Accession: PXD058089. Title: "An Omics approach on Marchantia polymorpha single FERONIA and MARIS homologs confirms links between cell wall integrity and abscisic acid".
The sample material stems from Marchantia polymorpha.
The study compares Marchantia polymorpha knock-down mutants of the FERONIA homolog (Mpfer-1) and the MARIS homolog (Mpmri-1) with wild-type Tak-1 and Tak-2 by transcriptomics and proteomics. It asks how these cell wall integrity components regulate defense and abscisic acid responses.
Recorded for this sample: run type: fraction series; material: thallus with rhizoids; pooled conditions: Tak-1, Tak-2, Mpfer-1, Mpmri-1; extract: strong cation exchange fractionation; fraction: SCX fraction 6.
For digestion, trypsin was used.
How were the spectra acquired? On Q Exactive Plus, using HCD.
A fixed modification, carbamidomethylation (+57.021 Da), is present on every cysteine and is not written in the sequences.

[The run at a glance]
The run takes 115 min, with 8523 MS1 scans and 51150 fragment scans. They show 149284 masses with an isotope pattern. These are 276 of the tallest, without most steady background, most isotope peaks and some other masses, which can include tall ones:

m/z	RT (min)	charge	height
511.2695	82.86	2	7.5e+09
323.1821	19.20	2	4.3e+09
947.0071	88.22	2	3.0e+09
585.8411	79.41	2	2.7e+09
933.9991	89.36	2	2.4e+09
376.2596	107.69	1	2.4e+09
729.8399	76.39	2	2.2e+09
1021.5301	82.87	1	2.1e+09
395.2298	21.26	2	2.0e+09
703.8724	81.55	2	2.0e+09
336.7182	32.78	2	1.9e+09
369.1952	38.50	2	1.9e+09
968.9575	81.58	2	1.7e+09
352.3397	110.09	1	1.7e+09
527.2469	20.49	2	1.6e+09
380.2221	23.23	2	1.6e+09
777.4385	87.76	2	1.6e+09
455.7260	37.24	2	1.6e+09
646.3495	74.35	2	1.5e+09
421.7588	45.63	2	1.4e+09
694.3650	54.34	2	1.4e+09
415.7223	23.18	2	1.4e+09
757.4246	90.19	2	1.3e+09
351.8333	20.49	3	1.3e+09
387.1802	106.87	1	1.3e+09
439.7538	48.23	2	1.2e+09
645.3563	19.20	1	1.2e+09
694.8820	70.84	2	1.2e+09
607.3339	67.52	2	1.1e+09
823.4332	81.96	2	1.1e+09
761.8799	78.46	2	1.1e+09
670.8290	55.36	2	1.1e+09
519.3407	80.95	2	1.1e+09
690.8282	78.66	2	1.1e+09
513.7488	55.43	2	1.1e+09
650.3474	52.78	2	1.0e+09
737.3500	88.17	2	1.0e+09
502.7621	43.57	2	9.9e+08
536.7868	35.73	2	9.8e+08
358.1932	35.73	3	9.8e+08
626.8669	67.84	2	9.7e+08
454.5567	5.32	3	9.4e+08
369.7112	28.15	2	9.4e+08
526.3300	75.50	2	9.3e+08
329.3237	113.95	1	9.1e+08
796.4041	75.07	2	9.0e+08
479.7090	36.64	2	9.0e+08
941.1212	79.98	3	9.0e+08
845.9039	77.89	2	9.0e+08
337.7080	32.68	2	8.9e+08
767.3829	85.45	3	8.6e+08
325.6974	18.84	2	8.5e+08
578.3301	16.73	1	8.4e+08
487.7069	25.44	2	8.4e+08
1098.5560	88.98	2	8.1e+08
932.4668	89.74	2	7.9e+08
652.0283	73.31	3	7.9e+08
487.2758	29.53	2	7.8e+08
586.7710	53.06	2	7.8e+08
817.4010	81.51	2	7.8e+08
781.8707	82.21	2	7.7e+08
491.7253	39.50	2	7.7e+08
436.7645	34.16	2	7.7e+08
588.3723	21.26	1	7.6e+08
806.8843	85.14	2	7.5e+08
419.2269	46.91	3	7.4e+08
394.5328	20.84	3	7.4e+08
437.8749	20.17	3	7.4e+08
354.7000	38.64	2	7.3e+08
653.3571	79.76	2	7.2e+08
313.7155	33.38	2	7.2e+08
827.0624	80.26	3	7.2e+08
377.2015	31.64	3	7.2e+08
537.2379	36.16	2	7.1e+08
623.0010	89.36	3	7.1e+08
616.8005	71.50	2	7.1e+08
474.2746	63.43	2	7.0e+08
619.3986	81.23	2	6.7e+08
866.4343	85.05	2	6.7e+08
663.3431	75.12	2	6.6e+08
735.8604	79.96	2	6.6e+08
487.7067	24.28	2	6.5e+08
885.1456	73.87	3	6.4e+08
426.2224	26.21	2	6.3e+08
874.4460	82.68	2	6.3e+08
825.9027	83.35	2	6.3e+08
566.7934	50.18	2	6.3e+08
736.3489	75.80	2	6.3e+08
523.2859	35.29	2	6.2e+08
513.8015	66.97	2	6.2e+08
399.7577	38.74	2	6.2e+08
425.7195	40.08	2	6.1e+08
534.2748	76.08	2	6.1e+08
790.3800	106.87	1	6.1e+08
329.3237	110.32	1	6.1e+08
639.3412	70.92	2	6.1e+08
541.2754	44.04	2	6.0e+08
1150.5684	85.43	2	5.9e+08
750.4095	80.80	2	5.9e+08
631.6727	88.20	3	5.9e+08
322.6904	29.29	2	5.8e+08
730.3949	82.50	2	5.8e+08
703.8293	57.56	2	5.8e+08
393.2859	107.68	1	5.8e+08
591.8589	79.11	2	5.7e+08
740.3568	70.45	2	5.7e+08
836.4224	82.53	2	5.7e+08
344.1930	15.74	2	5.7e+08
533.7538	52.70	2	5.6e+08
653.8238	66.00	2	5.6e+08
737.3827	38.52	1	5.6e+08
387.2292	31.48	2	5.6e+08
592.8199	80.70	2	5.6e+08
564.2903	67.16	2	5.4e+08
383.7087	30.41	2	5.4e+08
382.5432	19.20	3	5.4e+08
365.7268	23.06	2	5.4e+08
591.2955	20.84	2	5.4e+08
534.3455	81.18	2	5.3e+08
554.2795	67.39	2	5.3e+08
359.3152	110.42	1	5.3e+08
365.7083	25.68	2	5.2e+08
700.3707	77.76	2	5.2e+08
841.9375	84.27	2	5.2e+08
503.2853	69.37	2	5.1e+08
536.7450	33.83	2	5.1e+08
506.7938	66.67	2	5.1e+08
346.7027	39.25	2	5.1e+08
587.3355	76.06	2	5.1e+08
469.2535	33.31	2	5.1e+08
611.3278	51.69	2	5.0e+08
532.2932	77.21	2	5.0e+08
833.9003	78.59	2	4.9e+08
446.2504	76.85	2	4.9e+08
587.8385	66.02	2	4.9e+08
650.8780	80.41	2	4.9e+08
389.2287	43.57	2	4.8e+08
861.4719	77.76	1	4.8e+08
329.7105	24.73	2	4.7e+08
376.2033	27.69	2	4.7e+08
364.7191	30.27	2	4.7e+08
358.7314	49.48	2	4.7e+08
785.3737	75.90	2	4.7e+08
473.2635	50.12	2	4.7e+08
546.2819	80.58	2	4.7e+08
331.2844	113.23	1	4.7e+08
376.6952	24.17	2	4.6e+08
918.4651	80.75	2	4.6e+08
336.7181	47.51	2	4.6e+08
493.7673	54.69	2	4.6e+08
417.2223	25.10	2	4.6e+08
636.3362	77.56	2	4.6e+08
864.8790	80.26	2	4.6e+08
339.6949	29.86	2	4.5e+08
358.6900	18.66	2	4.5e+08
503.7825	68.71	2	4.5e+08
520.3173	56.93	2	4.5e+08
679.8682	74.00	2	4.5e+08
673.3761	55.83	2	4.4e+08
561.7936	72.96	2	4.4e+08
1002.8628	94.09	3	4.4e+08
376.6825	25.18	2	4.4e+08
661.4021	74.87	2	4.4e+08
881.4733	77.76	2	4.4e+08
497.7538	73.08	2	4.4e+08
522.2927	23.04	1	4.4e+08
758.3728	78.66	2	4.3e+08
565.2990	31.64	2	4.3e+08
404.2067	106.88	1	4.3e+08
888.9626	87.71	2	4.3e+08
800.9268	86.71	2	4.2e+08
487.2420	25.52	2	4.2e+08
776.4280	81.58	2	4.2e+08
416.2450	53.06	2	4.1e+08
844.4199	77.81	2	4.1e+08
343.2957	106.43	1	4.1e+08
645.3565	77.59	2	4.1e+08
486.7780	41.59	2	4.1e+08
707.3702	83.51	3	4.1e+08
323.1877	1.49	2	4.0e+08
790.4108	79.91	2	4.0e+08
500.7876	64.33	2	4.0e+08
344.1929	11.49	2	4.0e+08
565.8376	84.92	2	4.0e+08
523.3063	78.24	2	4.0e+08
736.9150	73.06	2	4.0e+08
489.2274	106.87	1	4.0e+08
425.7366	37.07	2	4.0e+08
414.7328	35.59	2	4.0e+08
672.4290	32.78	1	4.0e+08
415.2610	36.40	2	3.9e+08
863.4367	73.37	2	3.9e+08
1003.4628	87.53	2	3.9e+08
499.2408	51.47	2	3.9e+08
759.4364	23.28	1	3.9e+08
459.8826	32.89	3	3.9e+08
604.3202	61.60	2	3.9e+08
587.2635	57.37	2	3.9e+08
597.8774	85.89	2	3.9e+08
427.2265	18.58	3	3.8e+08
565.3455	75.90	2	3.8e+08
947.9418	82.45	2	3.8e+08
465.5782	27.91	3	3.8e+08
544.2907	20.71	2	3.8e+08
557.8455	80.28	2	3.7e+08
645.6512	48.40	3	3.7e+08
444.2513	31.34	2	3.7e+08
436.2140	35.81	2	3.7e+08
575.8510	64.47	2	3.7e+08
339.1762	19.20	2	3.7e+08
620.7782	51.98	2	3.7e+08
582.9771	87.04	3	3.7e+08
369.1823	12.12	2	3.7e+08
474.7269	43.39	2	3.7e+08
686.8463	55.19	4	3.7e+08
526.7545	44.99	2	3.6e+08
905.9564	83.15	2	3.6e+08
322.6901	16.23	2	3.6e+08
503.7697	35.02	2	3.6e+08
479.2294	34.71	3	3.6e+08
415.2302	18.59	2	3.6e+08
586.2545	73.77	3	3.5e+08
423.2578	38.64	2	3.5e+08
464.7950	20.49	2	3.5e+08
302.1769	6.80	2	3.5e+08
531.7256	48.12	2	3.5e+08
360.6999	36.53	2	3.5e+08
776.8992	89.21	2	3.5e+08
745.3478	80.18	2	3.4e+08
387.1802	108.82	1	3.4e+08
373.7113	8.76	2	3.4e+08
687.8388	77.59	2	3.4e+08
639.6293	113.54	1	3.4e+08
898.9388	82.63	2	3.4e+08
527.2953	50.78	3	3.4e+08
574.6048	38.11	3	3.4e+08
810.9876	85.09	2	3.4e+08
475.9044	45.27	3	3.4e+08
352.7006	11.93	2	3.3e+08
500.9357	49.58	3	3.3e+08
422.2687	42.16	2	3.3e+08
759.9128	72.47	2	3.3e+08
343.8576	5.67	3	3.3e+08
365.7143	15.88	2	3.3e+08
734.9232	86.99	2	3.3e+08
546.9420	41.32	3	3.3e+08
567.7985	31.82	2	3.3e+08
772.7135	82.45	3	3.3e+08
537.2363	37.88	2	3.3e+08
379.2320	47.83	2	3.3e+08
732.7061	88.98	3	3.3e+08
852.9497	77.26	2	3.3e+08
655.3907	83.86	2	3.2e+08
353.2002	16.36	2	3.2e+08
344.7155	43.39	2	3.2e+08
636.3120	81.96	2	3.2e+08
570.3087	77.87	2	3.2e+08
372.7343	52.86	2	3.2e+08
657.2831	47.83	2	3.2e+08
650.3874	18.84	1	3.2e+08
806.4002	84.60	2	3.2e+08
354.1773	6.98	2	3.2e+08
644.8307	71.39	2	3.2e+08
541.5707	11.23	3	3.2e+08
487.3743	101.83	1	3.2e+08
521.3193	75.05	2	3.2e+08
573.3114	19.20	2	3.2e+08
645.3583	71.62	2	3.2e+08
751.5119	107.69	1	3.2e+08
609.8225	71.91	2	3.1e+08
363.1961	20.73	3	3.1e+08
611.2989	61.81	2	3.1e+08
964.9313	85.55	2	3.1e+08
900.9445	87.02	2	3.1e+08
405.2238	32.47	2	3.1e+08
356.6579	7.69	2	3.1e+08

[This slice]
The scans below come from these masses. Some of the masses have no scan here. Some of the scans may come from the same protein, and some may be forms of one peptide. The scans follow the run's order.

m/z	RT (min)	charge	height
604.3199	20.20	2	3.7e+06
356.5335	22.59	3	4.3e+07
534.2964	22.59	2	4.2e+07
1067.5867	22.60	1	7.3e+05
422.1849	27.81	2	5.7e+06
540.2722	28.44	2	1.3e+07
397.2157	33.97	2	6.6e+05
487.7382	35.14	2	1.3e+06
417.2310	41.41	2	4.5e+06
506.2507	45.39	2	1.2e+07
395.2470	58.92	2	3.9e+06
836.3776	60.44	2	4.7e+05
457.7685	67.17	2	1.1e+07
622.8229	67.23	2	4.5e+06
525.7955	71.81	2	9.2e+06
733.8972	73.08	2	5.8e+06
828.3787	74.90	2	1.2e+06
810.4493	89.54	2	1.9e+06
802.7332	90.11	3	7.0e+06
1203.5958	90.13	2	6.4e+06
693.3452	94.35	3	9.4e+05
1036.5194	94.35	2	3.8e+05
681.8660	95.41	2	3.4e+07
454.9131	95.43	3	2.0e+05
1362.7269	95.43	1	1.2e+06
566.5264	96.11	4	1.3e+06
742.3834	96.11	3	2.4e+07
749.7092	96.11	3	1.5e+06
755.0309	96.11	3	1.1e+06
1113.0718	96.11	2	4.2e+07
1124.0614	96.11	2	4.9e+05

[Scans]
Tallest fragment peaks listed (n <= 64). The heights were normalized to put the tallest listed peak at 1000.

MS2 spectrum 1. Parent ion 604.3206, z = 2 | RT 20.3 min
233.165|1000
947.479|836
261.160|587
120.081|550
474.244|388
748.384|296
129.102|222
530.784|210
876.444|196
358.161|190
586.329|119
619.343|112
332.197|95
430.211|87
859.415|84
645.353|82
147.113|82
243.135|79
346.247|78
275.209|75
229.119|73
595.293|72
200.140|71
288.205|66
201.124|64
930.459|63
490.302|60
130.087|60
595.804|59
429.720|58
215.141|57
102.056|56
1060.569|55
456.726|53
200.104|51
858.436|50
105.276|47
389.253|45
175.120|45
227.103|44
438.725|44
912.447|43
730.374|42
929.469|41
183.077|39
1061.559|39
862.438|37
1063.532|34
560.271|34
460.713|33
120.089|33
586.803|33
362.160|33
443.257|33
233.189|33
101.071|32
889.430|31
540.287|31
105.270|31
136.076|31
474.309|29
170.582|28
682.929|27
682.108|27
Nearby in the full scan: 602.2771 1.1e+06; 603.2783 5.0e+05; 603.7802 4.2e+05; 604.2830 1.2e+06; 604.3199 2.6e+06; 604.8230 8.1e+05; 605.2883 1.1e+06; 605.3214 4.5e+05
Fragment assignments: {"imm. Q": 101.071, "imm. E": 102.056, "imm. F": 120.081, "y1-H2O+": 129.102, "y1-NH3+": 130.087, "y1+": 147.113, "AQ internal": 200.104, "a2+": 233.165, "b2+": 261.160, "y2+": 275.209, "b3+": 332.197, "y3+": 389.253, "y7-H2O++": 429.720, "y7-NH3++": 430.211, "y7++": 438.725, "y8++": 474.244, "y4+": 490.302, "y9++": 530.784, "parent-NH3++": 595.804, "y5+": 619.343, "y6-H2O+": 730.374, "y6+": 748.384, "y7-H2O+": 858.436, "y7-NH3+": 859.415, "y7+": 876.444, "y8-H2O+": 929.469, "y8-NH3+": 930.459, "y8+": 947.479, "y9+": 1060.569}
Interpretation: FLAQEETNKK [confident, 99%]

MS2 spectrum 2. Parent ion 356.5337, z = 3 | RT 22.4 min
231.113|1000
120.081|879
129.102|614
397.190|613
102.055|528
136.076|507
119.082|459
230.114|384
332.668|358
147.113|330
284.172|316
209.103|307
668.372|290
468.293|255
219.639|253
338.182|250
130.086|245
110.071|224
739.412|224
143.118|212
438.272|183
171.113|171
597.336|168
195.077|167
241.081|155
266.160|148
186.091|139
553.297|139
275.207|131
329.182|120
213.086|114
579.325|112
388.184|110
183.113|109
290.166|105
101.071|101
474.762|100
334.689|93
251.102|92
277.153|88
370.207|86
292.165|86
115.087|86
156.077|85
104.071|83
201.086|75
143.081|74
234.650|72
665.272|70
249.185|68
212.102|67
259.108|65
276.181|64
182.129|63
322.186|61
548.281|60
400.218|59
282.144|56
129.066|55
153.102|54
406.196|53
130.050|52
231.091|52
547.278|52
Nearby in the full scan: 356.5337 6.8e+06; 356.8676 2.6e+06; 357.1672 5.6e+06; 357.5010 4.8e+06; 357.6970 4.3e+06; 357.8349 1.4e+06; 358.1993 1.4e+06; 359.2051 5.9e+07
Fragment assignments: {"imm. Q": 101.071, "imm. E": 102.055, "imm. H": 110.071, "y1-H2O+": 129.102, "y1-NH3+": 130.086, "y1+": 147.113, "b2-H2O+": 212.102, "b2-NH3+": 213.086, "b2+": 230.114, "y4++": 234.650, "y2-H2O+": 266.160, "y2+": 284.172, "y5-H2O++": 290.166, "IAH internal": 322.186, "b3+": 329.182, "y6++": 334.689, "y3-NH3+": 338.182, "y7++": 370.207, "b4+": 400.218, "y4+": 468.293, "y9-H2O++": 474.762, "y5-H2O+": 579.325, "y5+": 597.336, "y6+": 668.372, "y7+": 739.412}
Interpretation: TQVAAEIAHK [confident, 99%]

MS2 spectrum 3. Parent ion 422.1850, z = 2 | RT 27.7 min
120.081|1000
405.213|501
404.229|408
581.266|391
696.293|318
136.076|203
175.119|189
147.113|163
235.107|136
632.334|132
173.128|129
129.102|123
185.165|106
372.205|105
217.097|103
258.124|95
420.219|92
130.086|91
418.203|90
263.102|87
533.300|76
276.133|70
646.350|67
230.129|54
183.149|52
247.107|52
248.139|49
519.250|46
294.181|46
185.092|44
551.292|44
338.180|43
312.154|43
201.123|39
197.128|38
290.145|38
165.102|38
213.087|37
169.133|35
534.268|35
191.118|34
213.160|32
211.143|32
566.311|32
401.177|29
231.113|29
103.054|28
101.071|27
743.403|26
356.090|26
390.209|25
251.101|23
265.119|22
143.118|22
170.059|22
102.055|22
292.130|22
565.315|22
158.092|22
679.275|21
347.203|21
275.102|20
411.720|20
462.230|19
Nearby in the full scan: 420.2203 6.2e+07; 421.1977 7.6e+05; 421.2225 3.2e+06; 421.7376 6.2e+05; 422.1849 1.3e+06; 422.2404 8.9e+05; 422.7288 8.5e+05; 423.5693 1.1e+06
Fragment assignments: no assignments
Interpretation: unassigned

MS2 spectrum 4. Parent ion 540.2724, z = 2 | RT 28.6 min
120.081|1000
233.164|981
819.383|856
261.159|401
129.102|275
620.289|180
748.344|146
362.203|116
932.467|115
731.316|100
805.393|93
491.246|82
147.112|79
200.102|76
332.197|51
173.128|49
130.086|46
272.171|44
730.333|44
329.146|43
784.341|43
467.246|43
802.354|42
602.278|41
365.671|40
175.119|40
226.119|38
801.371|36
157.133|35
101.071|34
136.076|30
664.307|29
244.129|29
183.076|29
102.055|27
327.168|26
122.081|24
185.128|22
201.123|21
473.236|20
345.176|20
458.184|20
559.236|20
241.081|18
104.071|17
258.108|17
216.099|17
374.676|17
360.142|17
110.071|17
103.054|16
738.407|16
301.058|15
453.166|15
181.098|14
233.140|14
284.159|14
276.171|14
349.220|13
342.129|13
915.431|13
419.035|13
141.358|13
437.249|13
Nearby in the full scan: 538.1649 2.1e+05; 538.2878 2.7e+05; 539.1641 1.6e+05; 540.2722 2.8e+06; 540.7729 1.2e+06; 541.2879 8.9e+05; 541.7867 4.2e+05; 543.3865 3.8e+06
Against scan 1, the neutral mass is about 128.10 Da lighter. Shared peaks include scan 1's b2+, b3+ and y1+. Shifted by that mass, divided by the ion's charge: that scan's y4+ to 362.203 (y3+ here), y5+ to 491.246 (y4+ here), y6+ to 620.289 (y5+ here), y7+ to 748.344 (y6+ here), y7++ to 374.676 (y6++ here).
Fragment assignments: {"imm. Q": 101.071, "imm. E": 102.055, "imm. F": 120.081, "y1-H2O+": 129.102, "y1-NH3+": 130.086, "y1+": 147.112, "LA-CO internal": 157.133, "LA internal": 185.128, "AQ internal": 200.102, "TN internal": 216.099, "a2+": 233.164, "y2-NH3+": 244.129, "QE internal": 258.108, "b2+": 261.159, "AQE internal": 329.146, "b3+": 332.197, "EET-H2O internal": 342.129, "y3-NH3+": 345.176, "EET internal": 360.142, "y3+": 362.203, "y6-H2O++": 365.671, "y6++": 374.676, "AQEE internal": 458.184, "y4-H2O+": 473.236, "y4+": 491.246, "y5-H2O+": 602.278, "y5+": 620.289, "y6-H2O+": 730.333, "y6-NH3+": 731.316, "y6+": 748.344, "b7-H2O+": 801.371, "b7-NH3+": 802.354, "b7+": 819.383, "b8-H2O+": 915.431, "y8+": 932.467}
Interpretation: FLAQEETNK [confident, 99%]

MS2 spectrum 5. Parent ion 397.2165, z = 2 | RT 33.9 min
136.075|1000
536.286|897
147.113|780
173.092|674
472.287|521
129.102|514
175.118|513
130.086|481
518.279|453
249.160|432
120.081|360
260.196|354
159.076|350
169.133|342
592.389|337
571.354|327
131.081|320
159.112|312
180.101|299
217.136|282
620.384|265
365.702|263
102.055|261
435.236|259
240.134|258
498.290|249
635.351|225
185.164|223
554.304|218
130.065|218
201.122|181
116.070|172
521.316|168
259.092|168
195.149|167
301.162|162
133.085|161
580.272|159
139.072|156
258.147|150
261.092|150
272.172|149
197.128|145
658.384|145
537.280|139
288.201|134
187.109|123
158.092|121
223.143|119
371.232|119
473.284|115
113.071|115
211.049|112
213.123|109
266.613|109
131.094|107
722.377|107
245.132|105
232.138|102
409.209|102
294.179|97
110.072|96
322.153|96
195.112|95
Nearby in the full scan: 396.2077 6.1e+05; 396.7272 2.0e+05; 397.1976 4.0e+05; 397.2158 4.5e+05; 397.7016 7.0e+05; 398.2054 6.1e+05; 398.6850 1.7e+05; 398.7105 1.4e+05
Fragment assignments: {"a2+": 131.081, "y1-NH3+": 158.092, "b2+": 159.076, "y1+": 175.118, "b3-H2O+": 240.134, "b3+": 258.147, "y2+": 322.153, "y3+": 435.236, "y4-CH4SO+": 472.287, "y4-H2O+": 518.279, "y4+": 536.286, "y5-CH4SO+": 571.354, "y5+": 635.351, "y6-CH4SO+": 658.384, "y6+": 722.377}
Interpretation: ASVTIM[Oxidation]R [confident, 99%]

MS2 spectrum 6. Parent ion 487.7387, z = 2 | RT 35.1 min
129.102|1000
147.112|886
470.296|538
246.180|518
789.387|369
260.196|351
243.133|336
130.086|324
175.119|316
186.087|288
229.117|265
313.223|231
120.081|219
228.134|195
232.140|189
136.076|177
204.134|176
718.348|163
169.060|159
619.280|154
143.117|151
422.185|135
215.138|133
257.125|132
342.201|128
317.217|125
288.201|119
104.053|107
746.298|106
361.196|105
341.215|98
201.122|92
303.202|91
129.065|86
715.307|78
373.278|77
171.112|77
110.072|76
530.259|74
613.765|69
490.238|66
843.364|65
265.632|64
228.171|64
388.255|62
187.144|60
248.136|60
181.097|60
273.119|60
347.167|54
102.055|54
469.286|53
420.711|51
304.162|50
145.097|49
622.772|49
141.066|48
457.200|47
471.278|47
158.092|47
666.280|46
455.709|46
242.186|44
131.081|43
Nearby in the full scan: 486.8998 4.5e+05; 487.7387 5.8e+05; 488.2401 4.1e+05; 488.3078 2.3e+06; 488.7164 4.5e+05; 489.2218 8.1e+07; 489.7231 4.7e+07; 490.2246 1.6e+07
Fragment assignments: {"imm. E": 102.055, "a2+": 158.092, "b2-NH3+": 169.060, "y1+": 175.119, "b2+": 186.087, "b3+": 257.125, "y2+": 361.196, "y3+": 490.238, "y4+": 619.280, "y5+": 718.348, "y6+": 789.387}
Interpretation: GQAVEEWR [confident, 99%]

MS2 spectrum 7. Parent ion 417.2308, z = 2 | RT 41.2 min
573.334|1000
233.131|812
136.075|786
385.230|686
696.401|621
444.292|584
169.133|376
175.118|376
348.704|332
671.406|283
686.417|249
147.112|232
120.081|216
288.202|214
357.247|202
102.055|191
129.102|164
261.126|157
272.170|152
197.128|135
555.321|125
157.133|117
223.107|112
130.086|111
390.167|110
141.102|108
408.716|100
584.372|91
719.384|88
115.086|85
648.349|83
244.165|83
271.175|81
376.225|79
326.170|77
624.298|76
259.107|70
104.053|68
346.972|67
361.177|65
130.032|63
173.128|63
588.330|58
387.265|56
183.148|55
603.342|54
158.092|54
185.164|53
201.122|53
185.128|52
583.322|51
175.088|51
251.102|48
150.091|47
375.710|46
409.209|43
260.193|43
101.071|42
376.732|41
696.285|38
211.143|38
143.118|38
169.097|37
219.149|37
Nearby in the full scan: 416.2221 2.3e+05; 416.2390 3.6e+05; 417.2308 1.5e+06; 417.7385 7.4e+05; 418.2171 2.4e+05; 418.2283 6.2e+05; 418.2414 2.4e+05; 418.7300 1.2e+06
Fragment assignments: {"imm. E": 102.055, "imm. M": 104.053, "y1-NH3+": 158.092, "y1+": 175.118, "b2-CH4SO+": 197.128, "a2+": 233.131, "b2+": 261.126, "y2-NH3+": 271.175, "y2+": 288.202, "b3-CH4SO+": 326.170, "parent-CH4SO++": 385.230, "b3+": 390.167, "parent-NH3++": 408.716, "y4+": 444.292, "y5-H2O+": 555.321, "y5+": 573.334, "y6+": 686.417}
Interpretation: M[Oxidation]LEGVLR [confident, 99%]

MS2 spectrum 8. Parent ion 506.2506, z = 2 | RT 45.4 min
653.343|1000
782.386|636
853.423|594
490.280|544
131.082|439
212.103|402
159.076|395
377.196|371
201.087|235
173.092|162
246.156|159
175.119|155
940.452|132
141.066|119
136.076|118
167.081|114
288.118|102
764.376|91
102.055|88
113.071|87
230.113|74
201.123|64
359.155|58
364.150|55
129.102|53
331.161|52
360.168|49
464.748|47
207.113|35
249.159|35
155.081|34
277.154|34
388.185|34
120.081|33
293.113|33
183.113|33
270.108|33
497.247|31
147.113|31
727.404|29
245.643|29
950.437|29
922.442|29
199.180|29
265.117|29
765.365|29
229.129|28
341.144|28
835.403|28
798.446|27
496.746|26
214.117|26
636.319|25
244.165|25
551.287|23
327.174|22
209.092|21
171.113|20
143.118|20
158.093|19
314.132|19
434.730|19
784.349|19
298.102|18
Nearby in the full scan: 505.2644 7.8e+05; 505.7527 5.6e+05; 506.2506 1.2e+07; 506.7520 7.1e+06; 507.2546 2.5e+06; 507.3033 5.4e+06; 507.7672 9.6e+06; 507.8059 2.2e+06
Fragment assignments: {"imm. E": 102.055, "a2+": 131.082, "imm. Y": 136.076, "b2-H2O+": 141.066, "y1-NH3+": 158.093, "b2+": 159.076, "AE-CO internal": 173.092, "y1+": 175.119, "AE internal": 201.087, "b3-H2O+": 212.103, "y2-NH3+": 229.129, "b3+": 230.113, "y4++": 245.643, "y2+": 246.156, "YL-CO internal": 249.159, "EY-CO internal": 265.117, "SAE-H2O internal": 270.108, "YL internal": 277.154, "SAE internal": 288.118, "EY internal": 293.113, "y5++": 327.174, "a4+": 331.161, "b4-H2O+": 341.144, "b4+": 359.155, "y3-NH3+": 360.168, "AEY internal": 364.150, "y3+": 377.196, "y4+": 490.280, "parent-H2O++": 497.247, "y5-NH3+": 636.319, "y5+": 653.343, "y6-H2O+": 764.376, "y6-NH3+": 765.365, "y6+": 782.386, "y7+": 853.423, "y8-H2O+": 922.442, "y8+": 940.452}
Interpretation: ASAEYLMAR [confident, 99%]

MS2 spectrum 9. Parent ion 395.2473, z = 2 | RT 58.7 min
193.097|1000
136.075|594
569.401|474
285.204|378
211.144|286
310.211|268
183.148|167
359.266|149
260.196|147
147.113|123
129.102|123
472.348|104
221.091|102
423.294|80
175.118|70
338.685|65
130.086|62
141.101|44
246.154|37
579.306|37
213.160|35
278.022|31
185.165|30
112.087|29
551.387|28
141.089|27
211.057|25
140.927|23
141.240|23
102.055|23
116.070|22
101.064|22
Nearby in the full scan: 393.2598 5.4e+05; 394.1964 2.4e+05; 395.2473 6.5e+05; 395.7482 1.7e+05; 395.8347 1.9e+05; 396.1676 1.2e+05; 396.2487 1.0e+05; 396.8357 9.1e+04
Fragment assignments: {"y1-H2O+": 129.102, "y1-NH3+": 130.086, "imm. Y": 136.075, "y1+": 147.113, "PL-CO internal": 183.148, "LV-CO internal": 185.165, "a2+": 193.097, "PL internal": 211.144, "LV internal": 213.160, "b2+": 221.091, "y2+": 260.196, "y5++": 285.204, "PLV internal": 310.211, "y3+": 359.266, "PLVL internal": 423.294, "y4+": 472.348, "y5+": 569.401}
Interpretation: GYPLVLK [confident, 99%]

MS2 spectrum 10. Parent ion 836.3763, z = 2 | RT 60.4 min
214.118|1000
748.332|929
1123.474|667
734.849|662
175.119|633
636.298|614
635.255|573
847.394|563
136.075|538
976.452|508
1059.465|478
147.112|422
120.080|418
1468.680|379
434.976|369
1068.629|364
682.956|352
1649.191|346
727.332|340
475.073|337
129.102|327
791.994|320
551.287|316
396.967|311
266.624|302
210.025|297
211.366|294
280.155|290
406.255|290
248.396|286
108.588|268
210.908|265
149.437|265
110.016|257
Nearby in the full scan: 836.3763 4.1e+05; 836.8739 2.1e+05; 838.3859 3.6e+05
Fragment assignments: {"imm. Y": 136.075, "y1+": 175.119, "b2+": 214.118, "y5+": 635.255, "y6+": 748.332, "y7+": 847.394, "y8+": 976.452, "y9+": 1123.474}
Interpretation: VNYTAM[Oxidation]EVLNGECR [confident, 99%]

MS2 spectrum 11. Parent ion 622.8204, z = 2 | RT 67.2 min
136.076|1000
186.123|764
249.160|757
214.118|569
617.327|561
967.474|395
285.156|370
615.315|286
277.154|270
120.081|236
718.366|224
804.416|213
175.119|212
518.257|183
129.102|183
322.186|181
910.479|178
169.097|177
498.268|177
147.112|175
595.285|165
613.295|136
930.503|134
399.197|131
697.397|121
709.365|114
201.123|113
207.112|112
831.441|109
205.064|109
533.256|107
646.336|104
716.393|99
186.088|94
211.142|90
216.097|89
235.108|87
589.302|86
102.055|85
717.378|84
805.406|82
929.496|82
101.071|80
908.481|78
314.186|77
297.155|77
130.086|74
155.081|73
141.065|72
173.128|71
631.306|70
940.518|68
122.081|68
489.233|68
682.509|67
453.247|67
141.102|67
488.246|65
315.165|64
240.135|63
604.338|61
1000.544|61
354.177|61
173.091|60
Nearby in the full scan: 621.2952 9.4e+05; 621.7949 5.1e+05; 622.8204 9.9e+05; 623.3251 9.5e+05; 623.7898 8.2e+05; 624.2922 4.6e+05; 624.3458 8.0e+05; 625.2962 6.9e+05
Fragment assignments: {"imm. E": 102.055, "y1-H2O+": 129.102, "y1-NH3+": 130.086, "imm. Y": 136.076, "y1+": 147.112, "y2-NH3+": 201.123, "a2+": 249.160, "b2+": 277.154, "y6-NH3++": 315.165, "y5+": 533.256, "y6+": 646.336, "y7+": 717.378, "y8+": 804.416, "y9+": 967.474}
Interpretation: YLYSAIADEAK at M+1 [probable, 90%]

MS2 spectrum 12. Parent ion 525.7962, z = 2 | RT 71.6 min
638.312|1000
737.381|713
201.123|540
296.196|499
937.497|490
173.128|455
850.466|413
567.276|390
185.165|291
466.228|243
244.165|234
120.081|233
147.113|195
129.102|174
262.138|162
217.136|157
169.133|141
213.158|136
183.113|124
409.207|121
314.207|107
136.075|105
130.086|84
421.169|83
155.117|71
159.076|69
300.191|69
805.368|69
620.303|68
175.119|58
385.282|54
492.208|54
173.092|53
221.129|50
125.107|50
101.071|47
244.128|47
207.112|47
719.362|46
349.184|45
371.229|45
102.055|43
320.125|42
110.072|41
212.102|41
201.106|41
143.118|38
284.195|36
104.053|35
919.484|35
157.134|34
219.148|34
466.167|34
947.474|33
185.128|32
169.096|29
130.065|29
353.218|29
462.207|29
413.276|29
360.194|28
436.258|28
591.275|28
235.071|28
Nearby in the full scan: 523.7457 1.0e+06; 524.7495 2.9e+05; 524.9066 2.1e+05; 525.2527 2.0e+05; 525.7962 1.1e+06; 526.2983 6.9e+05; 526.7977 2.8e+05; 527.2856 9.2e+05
Fragment assignments: {"imm. F": 120.081, "y1-H2O+": 129.102, "y1-NH3+": 130.086, "y1+": 147.113, "TG internal": 159.076, "AT internal": 173.092, "a2+": 173.128, "b2-H2O+": 183.113, "LV-CO internal": 185.165, "b2+": 201.123, "LV internal": 213.158, "y2-H2O+": 244.128, "y2+": 262.138, "LVA internal": 284.195, "b3-H2O+": 296.196, "SLV internal": 300.191, "b3+": 314.207, "GFD internal": 320.125, "SLVA internal": 371.229, "a4+": 385.282, "y3+": 409.207, "b4+": 413.276, "TGFD internal": 421.169, "y4+": 466.228, "y5+": 567.276, "y6-H2O+": 620.303, "y6+": 638.312, "y7+": 737.381, "y8+": 850.466, "y9-H2O+": 919.484, "y9+": 937.497}
Interpretation: LSLVATGFDK [confident, 99%]

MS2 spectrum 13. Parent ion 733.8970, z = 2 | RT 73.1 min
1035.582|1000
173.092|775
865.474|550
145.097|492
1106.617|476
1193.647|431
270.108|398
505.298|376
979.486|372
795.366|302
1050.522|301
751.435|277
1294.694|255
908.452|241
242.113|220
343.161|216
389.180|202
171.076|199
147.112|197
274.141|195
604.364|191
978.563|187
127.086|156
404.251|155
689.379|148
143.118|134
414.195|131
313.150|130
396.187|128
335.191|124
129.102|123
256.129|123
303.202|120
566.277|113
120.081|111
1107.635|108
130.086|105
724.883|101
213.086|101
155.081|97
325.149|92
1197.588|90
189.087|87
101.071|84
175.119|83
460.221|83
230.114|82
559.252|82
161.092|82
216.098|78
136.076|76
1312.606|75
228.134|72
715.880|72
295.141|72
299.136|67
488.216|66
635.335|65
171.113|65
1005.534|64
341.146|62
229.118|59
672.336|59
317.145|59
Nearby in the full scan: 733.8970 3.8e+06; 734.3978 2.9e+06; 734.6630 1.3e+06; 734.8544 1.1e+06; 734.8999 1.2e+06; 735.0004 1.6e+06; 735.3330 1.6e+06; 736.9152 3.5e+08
Fragment assignments: {"imm. F": 120.081, "y1-H2O+": 129.102, "y1-NH3+": 130.086, "GL-CO internal": 143.118, "a2+": 145.097, "y1+": 147.112, "b2-H2O+": 155.081, "TS-CO internal": 161.092, "TS-H2O internal": 171.076, "GL internal": 171.113, "b2+": 173.092, "TS internal": 189.087, "SAG internal": 216.098, "LN internal": 228.134, "b3-H2O+": 256.129, "b3+": 274.141, "y3+": 303.202, "TSAG internal": 317.145, "b4-H2O+": 343.161, "y4+": 404.251, "b5-H2O+": 414.195, "y5+": 505.298, "y6+": 604.364, "parent-H2O++": 724.883, "y7+": 751.435, "y8+": 865.474, "y9+": 978.563, "y10+": 1035.582, "y11+": 1106.617, "y12+": 1193.647, "y13+": 1294.694}
Interpretation: TATSAGLNFVTTGVK [confident, 99%]

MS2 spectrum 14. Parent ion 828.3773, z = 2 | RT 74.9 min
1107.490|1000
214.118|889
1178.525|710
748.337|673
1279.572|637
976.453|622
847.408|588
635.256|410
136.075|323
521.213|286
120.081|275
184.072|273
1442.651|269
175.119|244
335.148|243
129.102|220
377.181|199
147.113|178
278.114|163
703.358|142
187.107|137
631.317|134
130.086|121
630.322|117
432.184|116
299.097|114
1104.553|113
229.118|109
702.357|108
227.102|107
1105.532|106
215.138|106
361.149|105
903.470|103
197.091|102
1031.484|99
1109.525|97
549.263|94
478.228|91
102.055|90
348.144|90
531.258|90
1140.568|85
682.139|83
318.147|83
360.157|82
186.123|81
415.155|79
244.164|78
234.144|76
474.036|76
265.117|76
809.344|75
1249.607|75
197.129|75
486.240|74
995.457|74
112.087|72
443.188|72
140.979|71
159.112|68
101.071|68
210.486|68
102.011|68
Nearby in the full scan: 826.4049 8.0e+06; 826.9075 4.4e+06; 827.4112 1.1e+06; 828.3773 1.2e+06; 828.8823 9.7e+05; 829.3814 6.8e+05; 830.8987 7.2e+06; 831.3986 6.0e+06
Against scan 10, this peptide measures about 16.00 Da lighter. Shared peaks include that scan's b2+, y1+, y5+, y6+, y7+ and y8+. Moved by the same mass: scan 10's y9+ to 1107.490.
Fragment assignments: {"imm. E": 102.055, "imm. R-NH3": 112.087, "imm. Y": 136.075, "y1+": 175.119, "a2+": 186.123, "b2-NH3+": 197.091, "b2+": 214.118, "EV internal": 229.118, "YT internal": 265.117, "NY internal": 278.114, "y2+": 335.148, "b3-NH3+": 360.157, "b3+": 377.181, "b4+": 478.228, "y4+": 521.213, "b5-H2O+": 531.258, "b5+": 549.263, "y5+": 635.256, "y6+": 748.337, "b7+": 809.344, "y7+": 847.408, "y8+": 976.453, "y9+": 1107.490, "y10+": 1178.525, "y11+": 1279.572}
Interpretation: VNYTAMEVLNGECR [confident, 99%]

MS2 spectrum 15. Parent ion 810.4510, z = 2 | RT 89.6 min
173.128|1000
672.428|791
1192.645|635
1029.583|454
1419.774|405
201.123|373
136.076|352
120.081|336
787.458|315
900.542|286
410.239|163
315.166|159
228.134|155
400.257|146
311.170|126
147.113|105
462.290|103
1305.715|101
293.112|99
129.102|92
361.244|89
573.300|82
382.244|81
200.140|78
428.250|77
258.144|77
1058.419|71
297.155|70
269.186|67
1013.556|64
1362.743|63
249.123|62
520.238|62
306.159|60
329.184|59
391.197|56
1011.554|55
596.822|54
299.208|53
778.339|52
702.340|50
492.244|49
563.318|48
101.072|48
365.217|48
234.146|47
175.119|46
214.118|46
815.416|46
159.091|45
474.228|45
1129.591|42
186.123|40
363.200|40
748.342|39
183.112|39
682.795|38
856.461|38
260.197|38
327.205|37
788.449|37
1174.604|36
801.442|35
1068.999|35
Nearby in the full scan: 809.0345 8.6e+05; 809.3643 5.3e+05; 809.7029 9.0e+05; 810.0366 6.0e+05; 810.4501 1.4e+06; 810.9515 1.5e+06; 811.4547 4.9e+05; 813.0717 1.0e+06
Fragment assignments: {"y1-H2O+": 129.102, "imm. Y": 136.076, "y1+": 147.113, "a2+": 173.128, "b2-H2O+": 183.112, "b2+": 201.123, "VGG internal": 214.118, "GGL internal": 228.134, "b3+": 258.144, "y2+": 260.197, "YE internal": 293.112, "b4-H2O+": 297.155, "b4+": 315.166, "VGGL internal": 327.205, "y3+": 361.244, "GGLY internal": 391.197, "a5+": 400.257, "b5-H2O+": 410.239, "b5+": 428.250, "y4+": 462.290, "b6-H2O+": 573.300, "y10++": 596.822, "y6+": 672.428, "b7-H2O+": 702.340, "y7+": 787.458, "parent-H2O++": 801.442, "y8+": 900.542, "y9+": 1029.583, "y10+": 1192.645, "y11+": 1305.715, "y12+": 1362.743, "y13+": 1419.774}
Interpretation: TVGGLYELDPLTTLK [confident, 99%]

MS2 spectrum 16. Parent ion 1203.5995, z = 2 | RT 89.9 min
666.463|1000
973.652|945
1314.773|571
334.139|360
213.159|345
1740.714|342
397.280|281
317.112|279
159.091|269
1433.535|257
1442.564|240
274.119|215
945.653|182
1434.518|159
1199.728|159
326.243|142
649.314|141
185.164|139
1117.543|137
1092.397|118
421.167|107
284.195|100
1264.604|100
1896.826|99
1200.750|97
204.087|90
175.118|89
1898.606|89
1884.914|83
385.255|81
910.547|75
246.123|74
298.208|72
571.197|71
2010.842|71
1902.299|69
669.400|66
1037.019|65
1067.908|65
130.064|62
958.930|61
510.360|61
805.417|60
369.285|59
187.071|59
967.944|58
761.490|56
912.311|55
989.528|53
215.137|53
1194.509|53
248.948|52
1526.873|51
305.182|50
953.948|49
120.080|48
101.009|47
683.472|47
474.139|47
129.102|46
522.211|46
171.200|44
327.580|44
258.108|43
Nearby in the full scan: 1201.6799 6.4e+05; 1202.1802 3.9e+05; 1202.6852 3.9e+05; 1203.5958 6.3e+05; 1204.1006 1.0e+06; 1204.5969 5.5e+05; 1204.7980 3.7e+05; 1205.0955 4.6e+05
Fragment assignments: {"imm. W": 159.091, "a2+": 185.164, "b2+": 213.159, "SW-CO internal": 246.123, "SW internal": 274.119, "LIA internal": 298.208, "b3+": 326.243, "y2+": 334.139, "a4+": 369.285, "b4+": 397.280, "y3+": 421.167, "b5+": 510.360, "y4+": 522.211, "PNEDD internal": 571.197, "PPLPED internal": 649.314, "b6+": 666.463, "a9+": 945.653, "b9+": 973.652, "b19++": 1037.019, "y9+": 1092.397, "b11+": 1199.728, "b12+": 1314.773, "y12+": 1433.535, "y15+": 1740.714, "y16+": 1896.826}
Interpretation: VLIALRPPLPEDPNEDDTSWE [confident, 99%]

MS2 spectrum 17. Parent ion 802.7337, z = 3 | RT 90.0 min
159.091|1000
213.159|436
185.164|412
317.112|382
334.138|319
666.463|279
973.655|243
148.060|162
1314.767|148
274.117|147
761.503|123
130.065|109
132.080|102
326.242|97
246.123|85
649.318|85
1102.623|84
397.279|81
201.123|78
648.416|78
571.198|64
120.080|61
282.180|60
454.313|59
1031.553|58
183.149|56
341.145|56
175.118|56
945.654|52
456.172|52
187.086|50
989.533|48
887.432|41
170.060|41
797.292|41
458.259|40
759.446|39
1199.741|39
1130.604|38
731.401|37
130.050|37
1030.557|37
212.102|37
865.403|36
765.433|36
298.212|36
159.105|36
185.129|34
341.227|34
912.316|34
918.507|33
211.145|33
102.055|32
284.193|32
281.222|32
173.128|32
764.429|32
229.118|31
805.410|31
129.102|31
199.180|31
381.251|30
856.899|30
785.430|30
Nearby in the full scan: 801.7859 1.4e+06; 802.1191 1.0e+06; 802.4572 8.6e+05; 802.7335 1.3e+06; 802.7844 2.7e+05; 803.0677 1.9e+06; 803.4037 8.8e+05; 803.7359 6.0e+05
Same neutral mass as scan 16, in a different charge state and at about the same time. The peaks in common include scan 16's b2+, b3+, b4+, b6+, b9+, b11+, b12+ and y2+.
Fragment assignments: {"imm. E": 102.055, "y1-H2O+": 130.050, "y1+": 148.060, "imm. W": 159.091, "PL-CO internal": 183.149, "IA internal": 185.129, "a2+": 185.164, "PL internal": 211.145, "PN internal": 212.102, "b2+": 213.159, "SW-CO internal": 246.123, "SW internal": 274.117, "LIA internal": 298.212, "b3+": 326.242, "y2+": 334.138, "PNE internal": 341.145, "ALR internal": 341.227, "b4+": 397.279, "IALR internal": 454.313, "EDPN internal": 456.172, "PNEDD internal": 571.198, "PPLPED internal": 649.318, "b6+": 666.463, "a9+": 945.654, "b9+": 973.655, "b11+": 1199.741, "b12+": 1314.767}
Interpretation: VLIALRPPLPEDPNEDDTSWE [probable, 90%]

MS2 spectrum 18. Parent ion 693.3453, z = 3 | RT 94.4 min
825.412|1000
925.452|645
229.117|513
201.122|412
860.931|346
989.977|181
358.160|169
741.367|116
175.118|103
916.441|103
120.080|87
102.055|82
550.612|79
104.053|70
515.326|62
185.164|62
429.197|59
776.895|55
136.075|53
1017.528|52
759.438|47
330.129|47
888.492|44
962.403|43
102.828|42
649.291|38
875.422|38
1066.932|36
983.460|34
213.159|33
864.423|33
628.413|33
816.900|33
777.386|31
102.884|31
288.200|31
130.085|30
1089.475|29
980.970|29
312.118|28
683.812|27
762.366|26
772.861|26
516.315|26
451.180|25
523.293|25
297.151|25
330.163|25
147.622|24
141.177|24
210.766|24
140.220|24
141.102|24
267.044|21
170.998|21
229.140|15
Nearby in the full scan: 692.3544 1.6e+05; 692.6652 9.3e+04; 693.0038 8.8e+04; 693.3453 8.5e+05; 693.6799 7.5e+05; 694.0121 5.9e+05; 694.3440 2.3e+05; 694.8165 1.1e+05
Fragment assignments: no assignments
Interpretation: unassigned

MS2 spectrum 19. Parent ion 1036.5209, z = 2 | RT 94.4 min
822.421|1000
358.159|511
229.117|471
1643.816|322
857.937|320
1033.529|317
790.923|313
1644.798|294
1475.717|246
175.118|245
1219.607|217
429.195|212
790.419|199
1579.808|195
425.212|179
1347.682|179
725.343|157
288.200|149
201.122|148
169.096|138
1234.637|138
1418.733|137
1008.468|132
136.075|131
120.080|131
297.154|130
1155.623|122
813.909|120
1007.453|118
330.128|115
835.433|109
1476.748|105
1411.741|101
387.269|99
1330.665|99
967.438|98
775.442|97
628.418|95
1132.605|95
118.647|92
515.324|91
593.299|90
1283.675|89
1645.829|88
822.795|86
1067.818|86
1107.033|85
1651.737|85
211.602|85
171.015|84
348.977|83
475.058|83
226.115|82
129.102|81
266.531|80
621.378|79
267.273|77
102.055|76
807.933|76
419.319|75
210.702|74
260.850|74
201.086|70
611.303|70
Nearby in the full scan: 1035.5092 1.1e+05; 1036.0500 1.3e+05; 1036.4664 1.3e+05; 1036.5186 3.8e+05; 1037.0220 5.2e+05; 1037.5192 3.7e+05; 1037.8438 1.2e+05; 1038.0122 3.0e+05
Fragment assignments: {"imm. E": 102.055, "AP internal": 169.096, "y1+": 175.118, "EA internal": 201.086, "a2+": 201.122, "PAG internal": 226.115, "b2+": 229.117, "y2+": 288.200, "APAG internal": 297.154, "EEA internal": 330.128, "b3+": 358.159, "y3+": 387.269, "PAGAQ internal": 425.212, "b4+": 429.195, "y4+": 515.324, "y5+": 628.418, "b8+": 725.343, "y6+": 775.442, "y15-CH4SO++": 790.419, "y15-CH4SO++ isotope": 790.923, "y15-NH3++": 813.909, "y15++": 822.421, "y16++": 857.937, "y8+": 1033.529, "y9+": 1132.605, "y10-CH4SO+": 1155.623, "y11-NH3+": 1330.665, "y11+": 1347.682, "y13-CH4SO+": 1411.741, "y12+": 1418.733, "y15+": 1643.816}
Interpretation: VEEAPAGAQSVEEM[Oxidation]LQVLR [confident, 99%]

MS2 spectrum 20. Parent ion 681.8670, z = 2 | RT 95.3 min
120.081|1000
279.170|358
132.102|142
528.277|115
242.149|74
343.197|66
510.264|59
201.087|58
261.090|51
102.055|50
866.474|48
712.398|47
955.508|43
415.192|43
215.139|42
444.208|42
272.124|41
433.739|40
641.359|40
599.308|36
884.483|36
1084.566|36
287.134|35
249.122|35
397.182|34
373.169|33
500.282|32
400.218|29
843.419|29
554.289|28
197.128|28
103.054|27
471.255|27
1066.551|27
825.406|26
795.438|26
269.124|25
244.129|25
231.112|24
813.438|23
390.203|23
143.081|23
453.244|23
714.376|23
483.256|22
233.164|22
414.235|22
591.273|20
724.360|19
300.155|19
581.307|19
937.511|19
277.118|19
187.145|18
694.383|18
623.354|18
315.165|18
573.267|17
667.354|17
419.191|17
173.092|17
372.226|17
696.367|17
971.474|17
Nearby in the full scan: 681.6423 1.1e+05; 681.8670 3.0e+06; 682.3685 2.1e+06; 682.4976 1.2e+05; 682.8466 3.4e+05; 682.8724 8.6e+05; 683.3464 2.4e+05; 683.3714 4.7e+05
Fragment assignments: {"imm. E": 102.055, "imm. F": 120.081, "y1+": 132.102, "AA internal": 143.081, "AT internal": 173.092, "IT-CO internal": 187.145, "IT-H2O internal": 197.128, "AE internal": 201.087, "IT internal": 215.139, "b3+": 242.149, "ATA internal": 244.129, "EF-CO internal": 249.122, "AAE internal": 272.124, "EF internal": 277.118, "y2+": 279.170, "TGGA internal": 287.134, "ATAA internal": 315.165, "b4+": 343.197, "a5+": 372.226, "TAAE internal": 373.169, "y3-H2O+": 390.203, "b5+": 400.218, "AAEF internal": 419.191, "a7+": 500.282, "b7-H2O+": 510.264, "b7+": 528.277, "b8-H2O+": 623.354, "b8+": 641.359, "b9-H2O+": 694.383, "b9+": 712.398, "b10-H2O+": 795.438, "b10+": 813.438, "b11-H2O+": 866.474, "b11+": 884.483, "b12-H2O+": 937.511, "b13-H2O+": 1066.551, "b13+": 1084.566}
Interpretation: GAITGGAIATAAEFL [confident, 98%]

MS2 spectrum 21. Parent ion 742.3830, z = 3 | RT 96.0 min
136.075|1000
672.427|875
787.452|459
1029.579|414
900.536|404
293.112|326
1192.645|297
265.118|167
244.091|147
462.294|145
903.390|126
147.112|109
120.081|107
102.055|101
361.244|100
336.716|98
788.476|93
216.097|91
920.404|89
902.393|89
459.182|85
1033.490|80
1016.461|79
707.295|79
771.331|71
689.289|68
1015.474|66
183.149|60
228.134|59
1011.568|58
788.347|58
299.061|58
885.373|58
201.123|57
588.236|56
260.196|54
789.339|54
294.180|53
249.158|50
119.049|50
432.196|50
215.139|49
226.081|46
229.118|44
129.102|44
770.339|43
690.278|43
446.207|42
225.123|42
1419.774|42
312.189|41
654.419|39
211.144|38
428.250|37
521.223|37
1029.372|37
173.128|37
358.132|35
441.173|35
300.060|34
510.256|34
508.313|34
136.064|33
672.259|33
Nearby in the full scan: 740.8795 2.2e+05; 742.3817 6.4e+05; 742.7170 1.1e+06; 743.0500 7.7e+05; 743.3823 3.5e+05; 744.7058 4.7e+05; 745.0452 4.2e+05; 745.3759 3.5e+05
Relative to scan 15, this peptide measures about 605.24 Da heavier. Recurring here: scan 15's y3+, y4+, y6+, y7+, y8+, y9+, y10+ and y13+. Moved by the same mass: scan 15's b4+ to 920.404 (b9+ here), b5+ to 1033.490 (b10+ here).
Fragment assignments: {"imm. E": 102.055, "imm. F": 120.081, "y1-H2O+": 129.102, "imm. Y": 136.075, "y1+": 147.112, "TV-CO internal": 173.128, "PL-CO internal": 183.149, "TV internal": 201.123, "PL internal": 211.144, "LT internal": 215.139, "a2+": 216.097, "b2-H2O+": 226.081, "GGL internal": 228.134, "LD internal": 229.118, "b2+": 244.091, "y2+": 260.196, "YE-CO internal": 265.118, "YE internal": 293.112, "PLT-H2O internal": 294.180, "PLT internal": 312.189, "y6++": 336.716, "b3+": 358.132, "y3+": 361.244, "b4-H2O+": 441.173, "b4+": 459.182, "y4+": 462.294, "YELD internal": 521.223, "b5-H2O+": 588.236, "y6-H2O+": 654.419, "y6+": 672.427, "b6-H2O+": 689.289, "b6-NH3+": 690.278, "b6+": 707.295, "y7+": 787.452, "b7-H2O+": 788.347, "b7-NH3+": 789.339, "y8+": 900.536, "b9-H2O+": 902.393, "b9-NH3+": 903.390, "b9+": 920.404, "y9-H2O+": 1011.568, "b10-H2O+": 1015.474, "b10-NH3+": 1016.461, "y9+": 1029.579, "b10+": 1033.490, "y10+": 1192.645, "y13+": 1419.774}
Interpretation: NENTFTVGGLYELDPLTTLK [confident, 99%]

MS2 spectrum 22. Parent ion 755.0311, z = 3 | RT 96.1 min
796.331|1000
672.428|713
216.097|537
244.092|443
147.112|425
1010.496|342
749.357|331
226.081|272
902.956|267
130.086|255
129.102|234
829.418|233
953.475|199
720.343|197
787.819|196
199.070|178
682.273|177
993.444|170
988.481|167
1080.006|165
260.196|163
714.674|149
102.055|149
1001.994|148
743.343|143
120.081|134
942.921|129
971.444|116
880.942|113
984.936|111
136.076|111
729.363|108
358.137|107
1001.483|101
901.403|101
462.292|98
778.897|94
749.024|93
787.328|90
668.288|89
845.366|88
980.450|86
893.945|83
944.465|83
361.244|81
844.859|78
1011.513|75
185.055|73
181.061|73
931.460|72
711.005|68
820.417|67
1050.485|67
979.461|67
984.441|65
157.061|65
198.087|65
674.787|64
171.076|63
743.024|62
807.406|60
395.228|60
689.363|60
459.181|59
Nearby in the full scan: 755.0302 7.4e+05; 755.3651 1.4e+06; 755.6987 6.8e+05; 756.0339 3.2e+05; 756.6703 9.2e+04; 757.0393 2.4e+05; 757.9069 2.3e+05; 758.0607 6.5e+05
Against scan 21, the neutral mass is about 37.94 Da heavier. The peaks in common include scan 21's b2+, b3+, b4+, y1+, y2+, y3+, y4+ and y6+.
Fragment assignments: {"imm. E": 102.055, "imm. F": 120.081, "y1-H2O+": 129.102, "y1-NH3+": 130.086, "imm. Y": 136.076, "y1+": 147.112, "a2+": 216.097, "b2-H2O+": 226.081, "b2+": 244.092, "y2+": 260.196, "b3+": 358.137, "y3+": 361.244, "b4+": 459.181, "y4+": 462.292, "y6+": 672.428, "y13++": 729.363, "parent-H2O+++": 749.024, "parent-NH3+++": 749.357, "y14++": 778.897, "y15-H2O++": 820.417, "y15++": 829.418, "b8-H2O+": 845.366, "y16-H2O++": 893.945, "y16++": 902.956, "y17-H2O++": 944.465, "y17++": 953.475, "y18-H2O++": 1001.483, "y18-NH3++": 1001.994, "y18++": 1010.496}
Interpretation: NENTFTVGGLYELDPLTTLK + a calcium ion in place of two protons (+37.947 Da) (site open) [probable, 90%]

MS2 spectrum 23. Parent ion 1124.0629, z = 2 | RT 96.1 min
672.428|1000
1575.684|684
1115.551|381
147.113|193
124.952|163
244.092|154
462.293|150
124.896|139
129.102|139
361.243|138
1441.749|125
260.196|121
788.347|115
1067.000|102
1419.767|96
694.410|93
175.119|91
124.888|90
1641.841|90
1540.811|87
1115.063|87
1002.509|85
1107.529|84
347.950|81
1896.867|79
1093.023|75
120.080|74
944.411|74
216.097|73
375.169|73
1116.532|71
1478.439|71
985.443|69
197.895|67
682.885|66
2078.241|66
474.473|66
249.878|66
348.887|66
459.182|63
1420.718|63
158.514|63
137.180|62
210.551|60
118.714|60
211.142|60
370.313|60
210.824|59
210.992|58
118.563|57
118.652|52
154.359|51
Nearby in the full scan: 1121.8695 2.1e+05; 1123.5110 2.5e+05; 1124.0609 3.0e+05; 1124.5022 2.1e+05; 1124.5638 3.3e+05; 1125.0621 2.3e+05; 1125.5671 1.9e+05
Against scan 21, this peptide measures about 21.98 Da heavier. The peaks in common include scan 21's b2+, b4+, y1+, y2+, y3+, y4+ and y6+. Shifted by that mass: scan 21's y13+ to 1441.749.
Fragment assignments: {"imm. F": 120.080, "y1-H2O+": 129.102, "y1+": 147.113, "PL internal": 211.142, "a2+": 216.097, "b2+": 244.092, "y2+": 260.196, "y3+": 361.243, "b4+": 459.182, "y4+": 462.293, "y6+": 672.428, "b7-H2O+": 788.347, "y18++": 1002.509, "parent-H2O++": 1115.063, "parent-NH3++": 1115.551, "y13+": 1441.749, "y14+": 1540.811, "b14+": 1575.684}
Interpretation: NENTFTVGGLYELDPLTTLK with a sodium ion in place of a proton (+21.982 Da); the site is not settled [probable, 90%]

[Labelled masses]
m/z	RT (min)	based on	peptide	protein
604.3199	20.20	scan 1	FLAQEETNKK	Uncharacterized protein (A0A176WSZ5)
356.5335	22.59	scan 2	TQVAAEIAHK	Uncharacterized protein (A0AAF6ARR4)
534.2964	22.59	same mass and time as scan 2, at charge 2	TQVAAEIAHK	Uncharacterized protein (A0AAF6ARR4)
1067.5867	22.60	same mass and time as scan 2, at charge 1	TQVAAEIAHK	Uncharacterized protein (A0AAF6ARR4)
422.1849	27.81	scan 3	not assigned	-
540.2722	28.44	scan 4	FLAQEETNK	Uncharacterized protein (A0A176WSZ5)
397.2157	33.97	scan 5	ASVTIM[Oxidation]R	Uncharacterized protein (A0AAF6ASH0)
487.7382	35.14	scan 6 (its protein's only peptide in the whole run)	GQAVEEWR	Thymidylate kinase (A0A176WPK0) (rests on one peptide)
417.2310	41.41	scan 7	M[Oxidation]LEGVLR	Uncharacterized protein (A0AAF6ASH0)
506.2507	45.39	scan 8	ASAEYLMAR	Uncharacterized protein (A0AAF6ASH0)
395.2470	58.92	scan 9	GYPLVLK	CobQ/CobB/MinD/ParA nucleotide binding domain-containing protein (A0A176W2N6)
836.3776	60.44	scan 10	VNYTAM[Oxidation]EVLNGECR	CobQ/CobB/MinD/ParA nucleotide binding domain-containing protein (A0A176W2N6)
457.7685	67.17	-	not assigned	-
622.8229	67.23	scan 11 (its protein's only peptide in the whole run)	YLYSAIADEAK at M+1	Protein odr-4 homolog (A0AAF6BPE5) (rests on one peptide)
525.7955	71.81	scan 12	LSLVATGFDK	Uncharacterized protein (A0AAF6ASH0)
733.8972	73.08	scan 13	TATSAGLNFVTTGVK	Uncharacterized protein (A0AAF6ARR4)
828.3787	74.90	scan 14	VNYTAMEVLNGECR	CobQ/CobB/MinD/ParA nucleotide binding domain-containing protein (A0A176W2N6)
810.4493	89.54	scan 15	TVGGLYELDPLTTLK	Uncharacterized protein (A0AAF6ARR4)
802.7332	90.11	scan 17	VLIALRPPLPEDPNEDDTSWE	Uncharacterized protein (A0AAF6ASH0)
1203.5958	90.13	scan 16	VLIALRPPLPEDPNEDDTSWE	Uncharacterized protein (A0AAF6ASH0)
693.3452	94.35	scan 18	not assigned	-
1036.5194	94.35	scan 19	VEEAPAGAQSVEEM[Oxidation]LQVLR	Uncharacterized protein (A0AAF6ASH0)
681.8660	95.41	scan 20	GAITGGAIATAAEFL	Uncharacterized protein (A0A176WSZ5)
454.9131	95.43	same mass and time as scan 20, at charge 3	GAITGGAIATAAEFL	Uncharacterized protein (A0A176WSZ5)
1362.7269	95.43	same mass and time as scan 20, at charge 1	GAITGGAIATAAEFL	Uncharacterized protein (A0A176WSZ5)
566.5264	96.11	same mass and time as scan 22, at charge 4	NENTFTVGGLYELDPLTTLK with a calcium ion in place of two protons (+37.947 Da) (unlocalised)	Uncharacterized protein (A0AAF6ARR4)
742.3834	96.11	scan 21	NENTFTVGGLYELDPLTTLK	Uncharacterized protein (A0AAF6ARR4)
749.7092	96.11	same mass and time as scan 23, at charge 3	NENTFTVGGLYELDPLTTLK with a sodium ion in place of a proton (+21.982 Da) (unlocalised)	Uncharacterized protein (A0AAF6ARR4)
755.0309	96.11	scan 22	NENTFTVGGLYELDPLTTLK with a calcium ion in place of two protons (+37.947 Da); the site is not settled	Uncharacterized protein (A0AAF6ARR4)
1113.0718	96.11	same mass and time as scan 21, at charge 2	NENTFTVGGLYELDPLTTLK	Uncharacterized protein (A0AAF6ARR4)
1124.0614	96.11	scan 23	NENTFTVGGLYELDPLTTLK with a sodium ion in place of a proton (+21.982 Da); the site is not settled	Uncharacterized protein (A0AAF6ARR4)

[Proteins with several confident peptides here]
- Scans 1, 4 and 20: 3 peptides of Uncharacterized protein (AXG93_2587s1170, A0A176WSZ5). These scans cover residues 52-61 and 129-143 of its 147 residues.
- Scans 2, 13, 15, 21, 22 and 23: 4 peptides of Uncharacterized protein (Mp_1g19020, A0AAF6ARR4). These scans cover residues 33-47, 196-205 and 209-228 of its 276 residues.
- Scans 5, 7, 8, 12, 16, 17 and 19: 6 peptides of Uncharacterized protein (Mp_1g20960, A0AAF6ASH0). These scans cover residues 81-99, 147-156, 183-191, 264-270, 284-290 and 419-439 of its 439 residues.
- Scans 9, 10 and 14: 2 peptides of CobQ/CobB/MinD/ParA nucleotide binding domain-containing protein (AXG93_4363s1030, A0A176W2N6). These scans cover residues 214-227 and 379-385 of its 428 residues.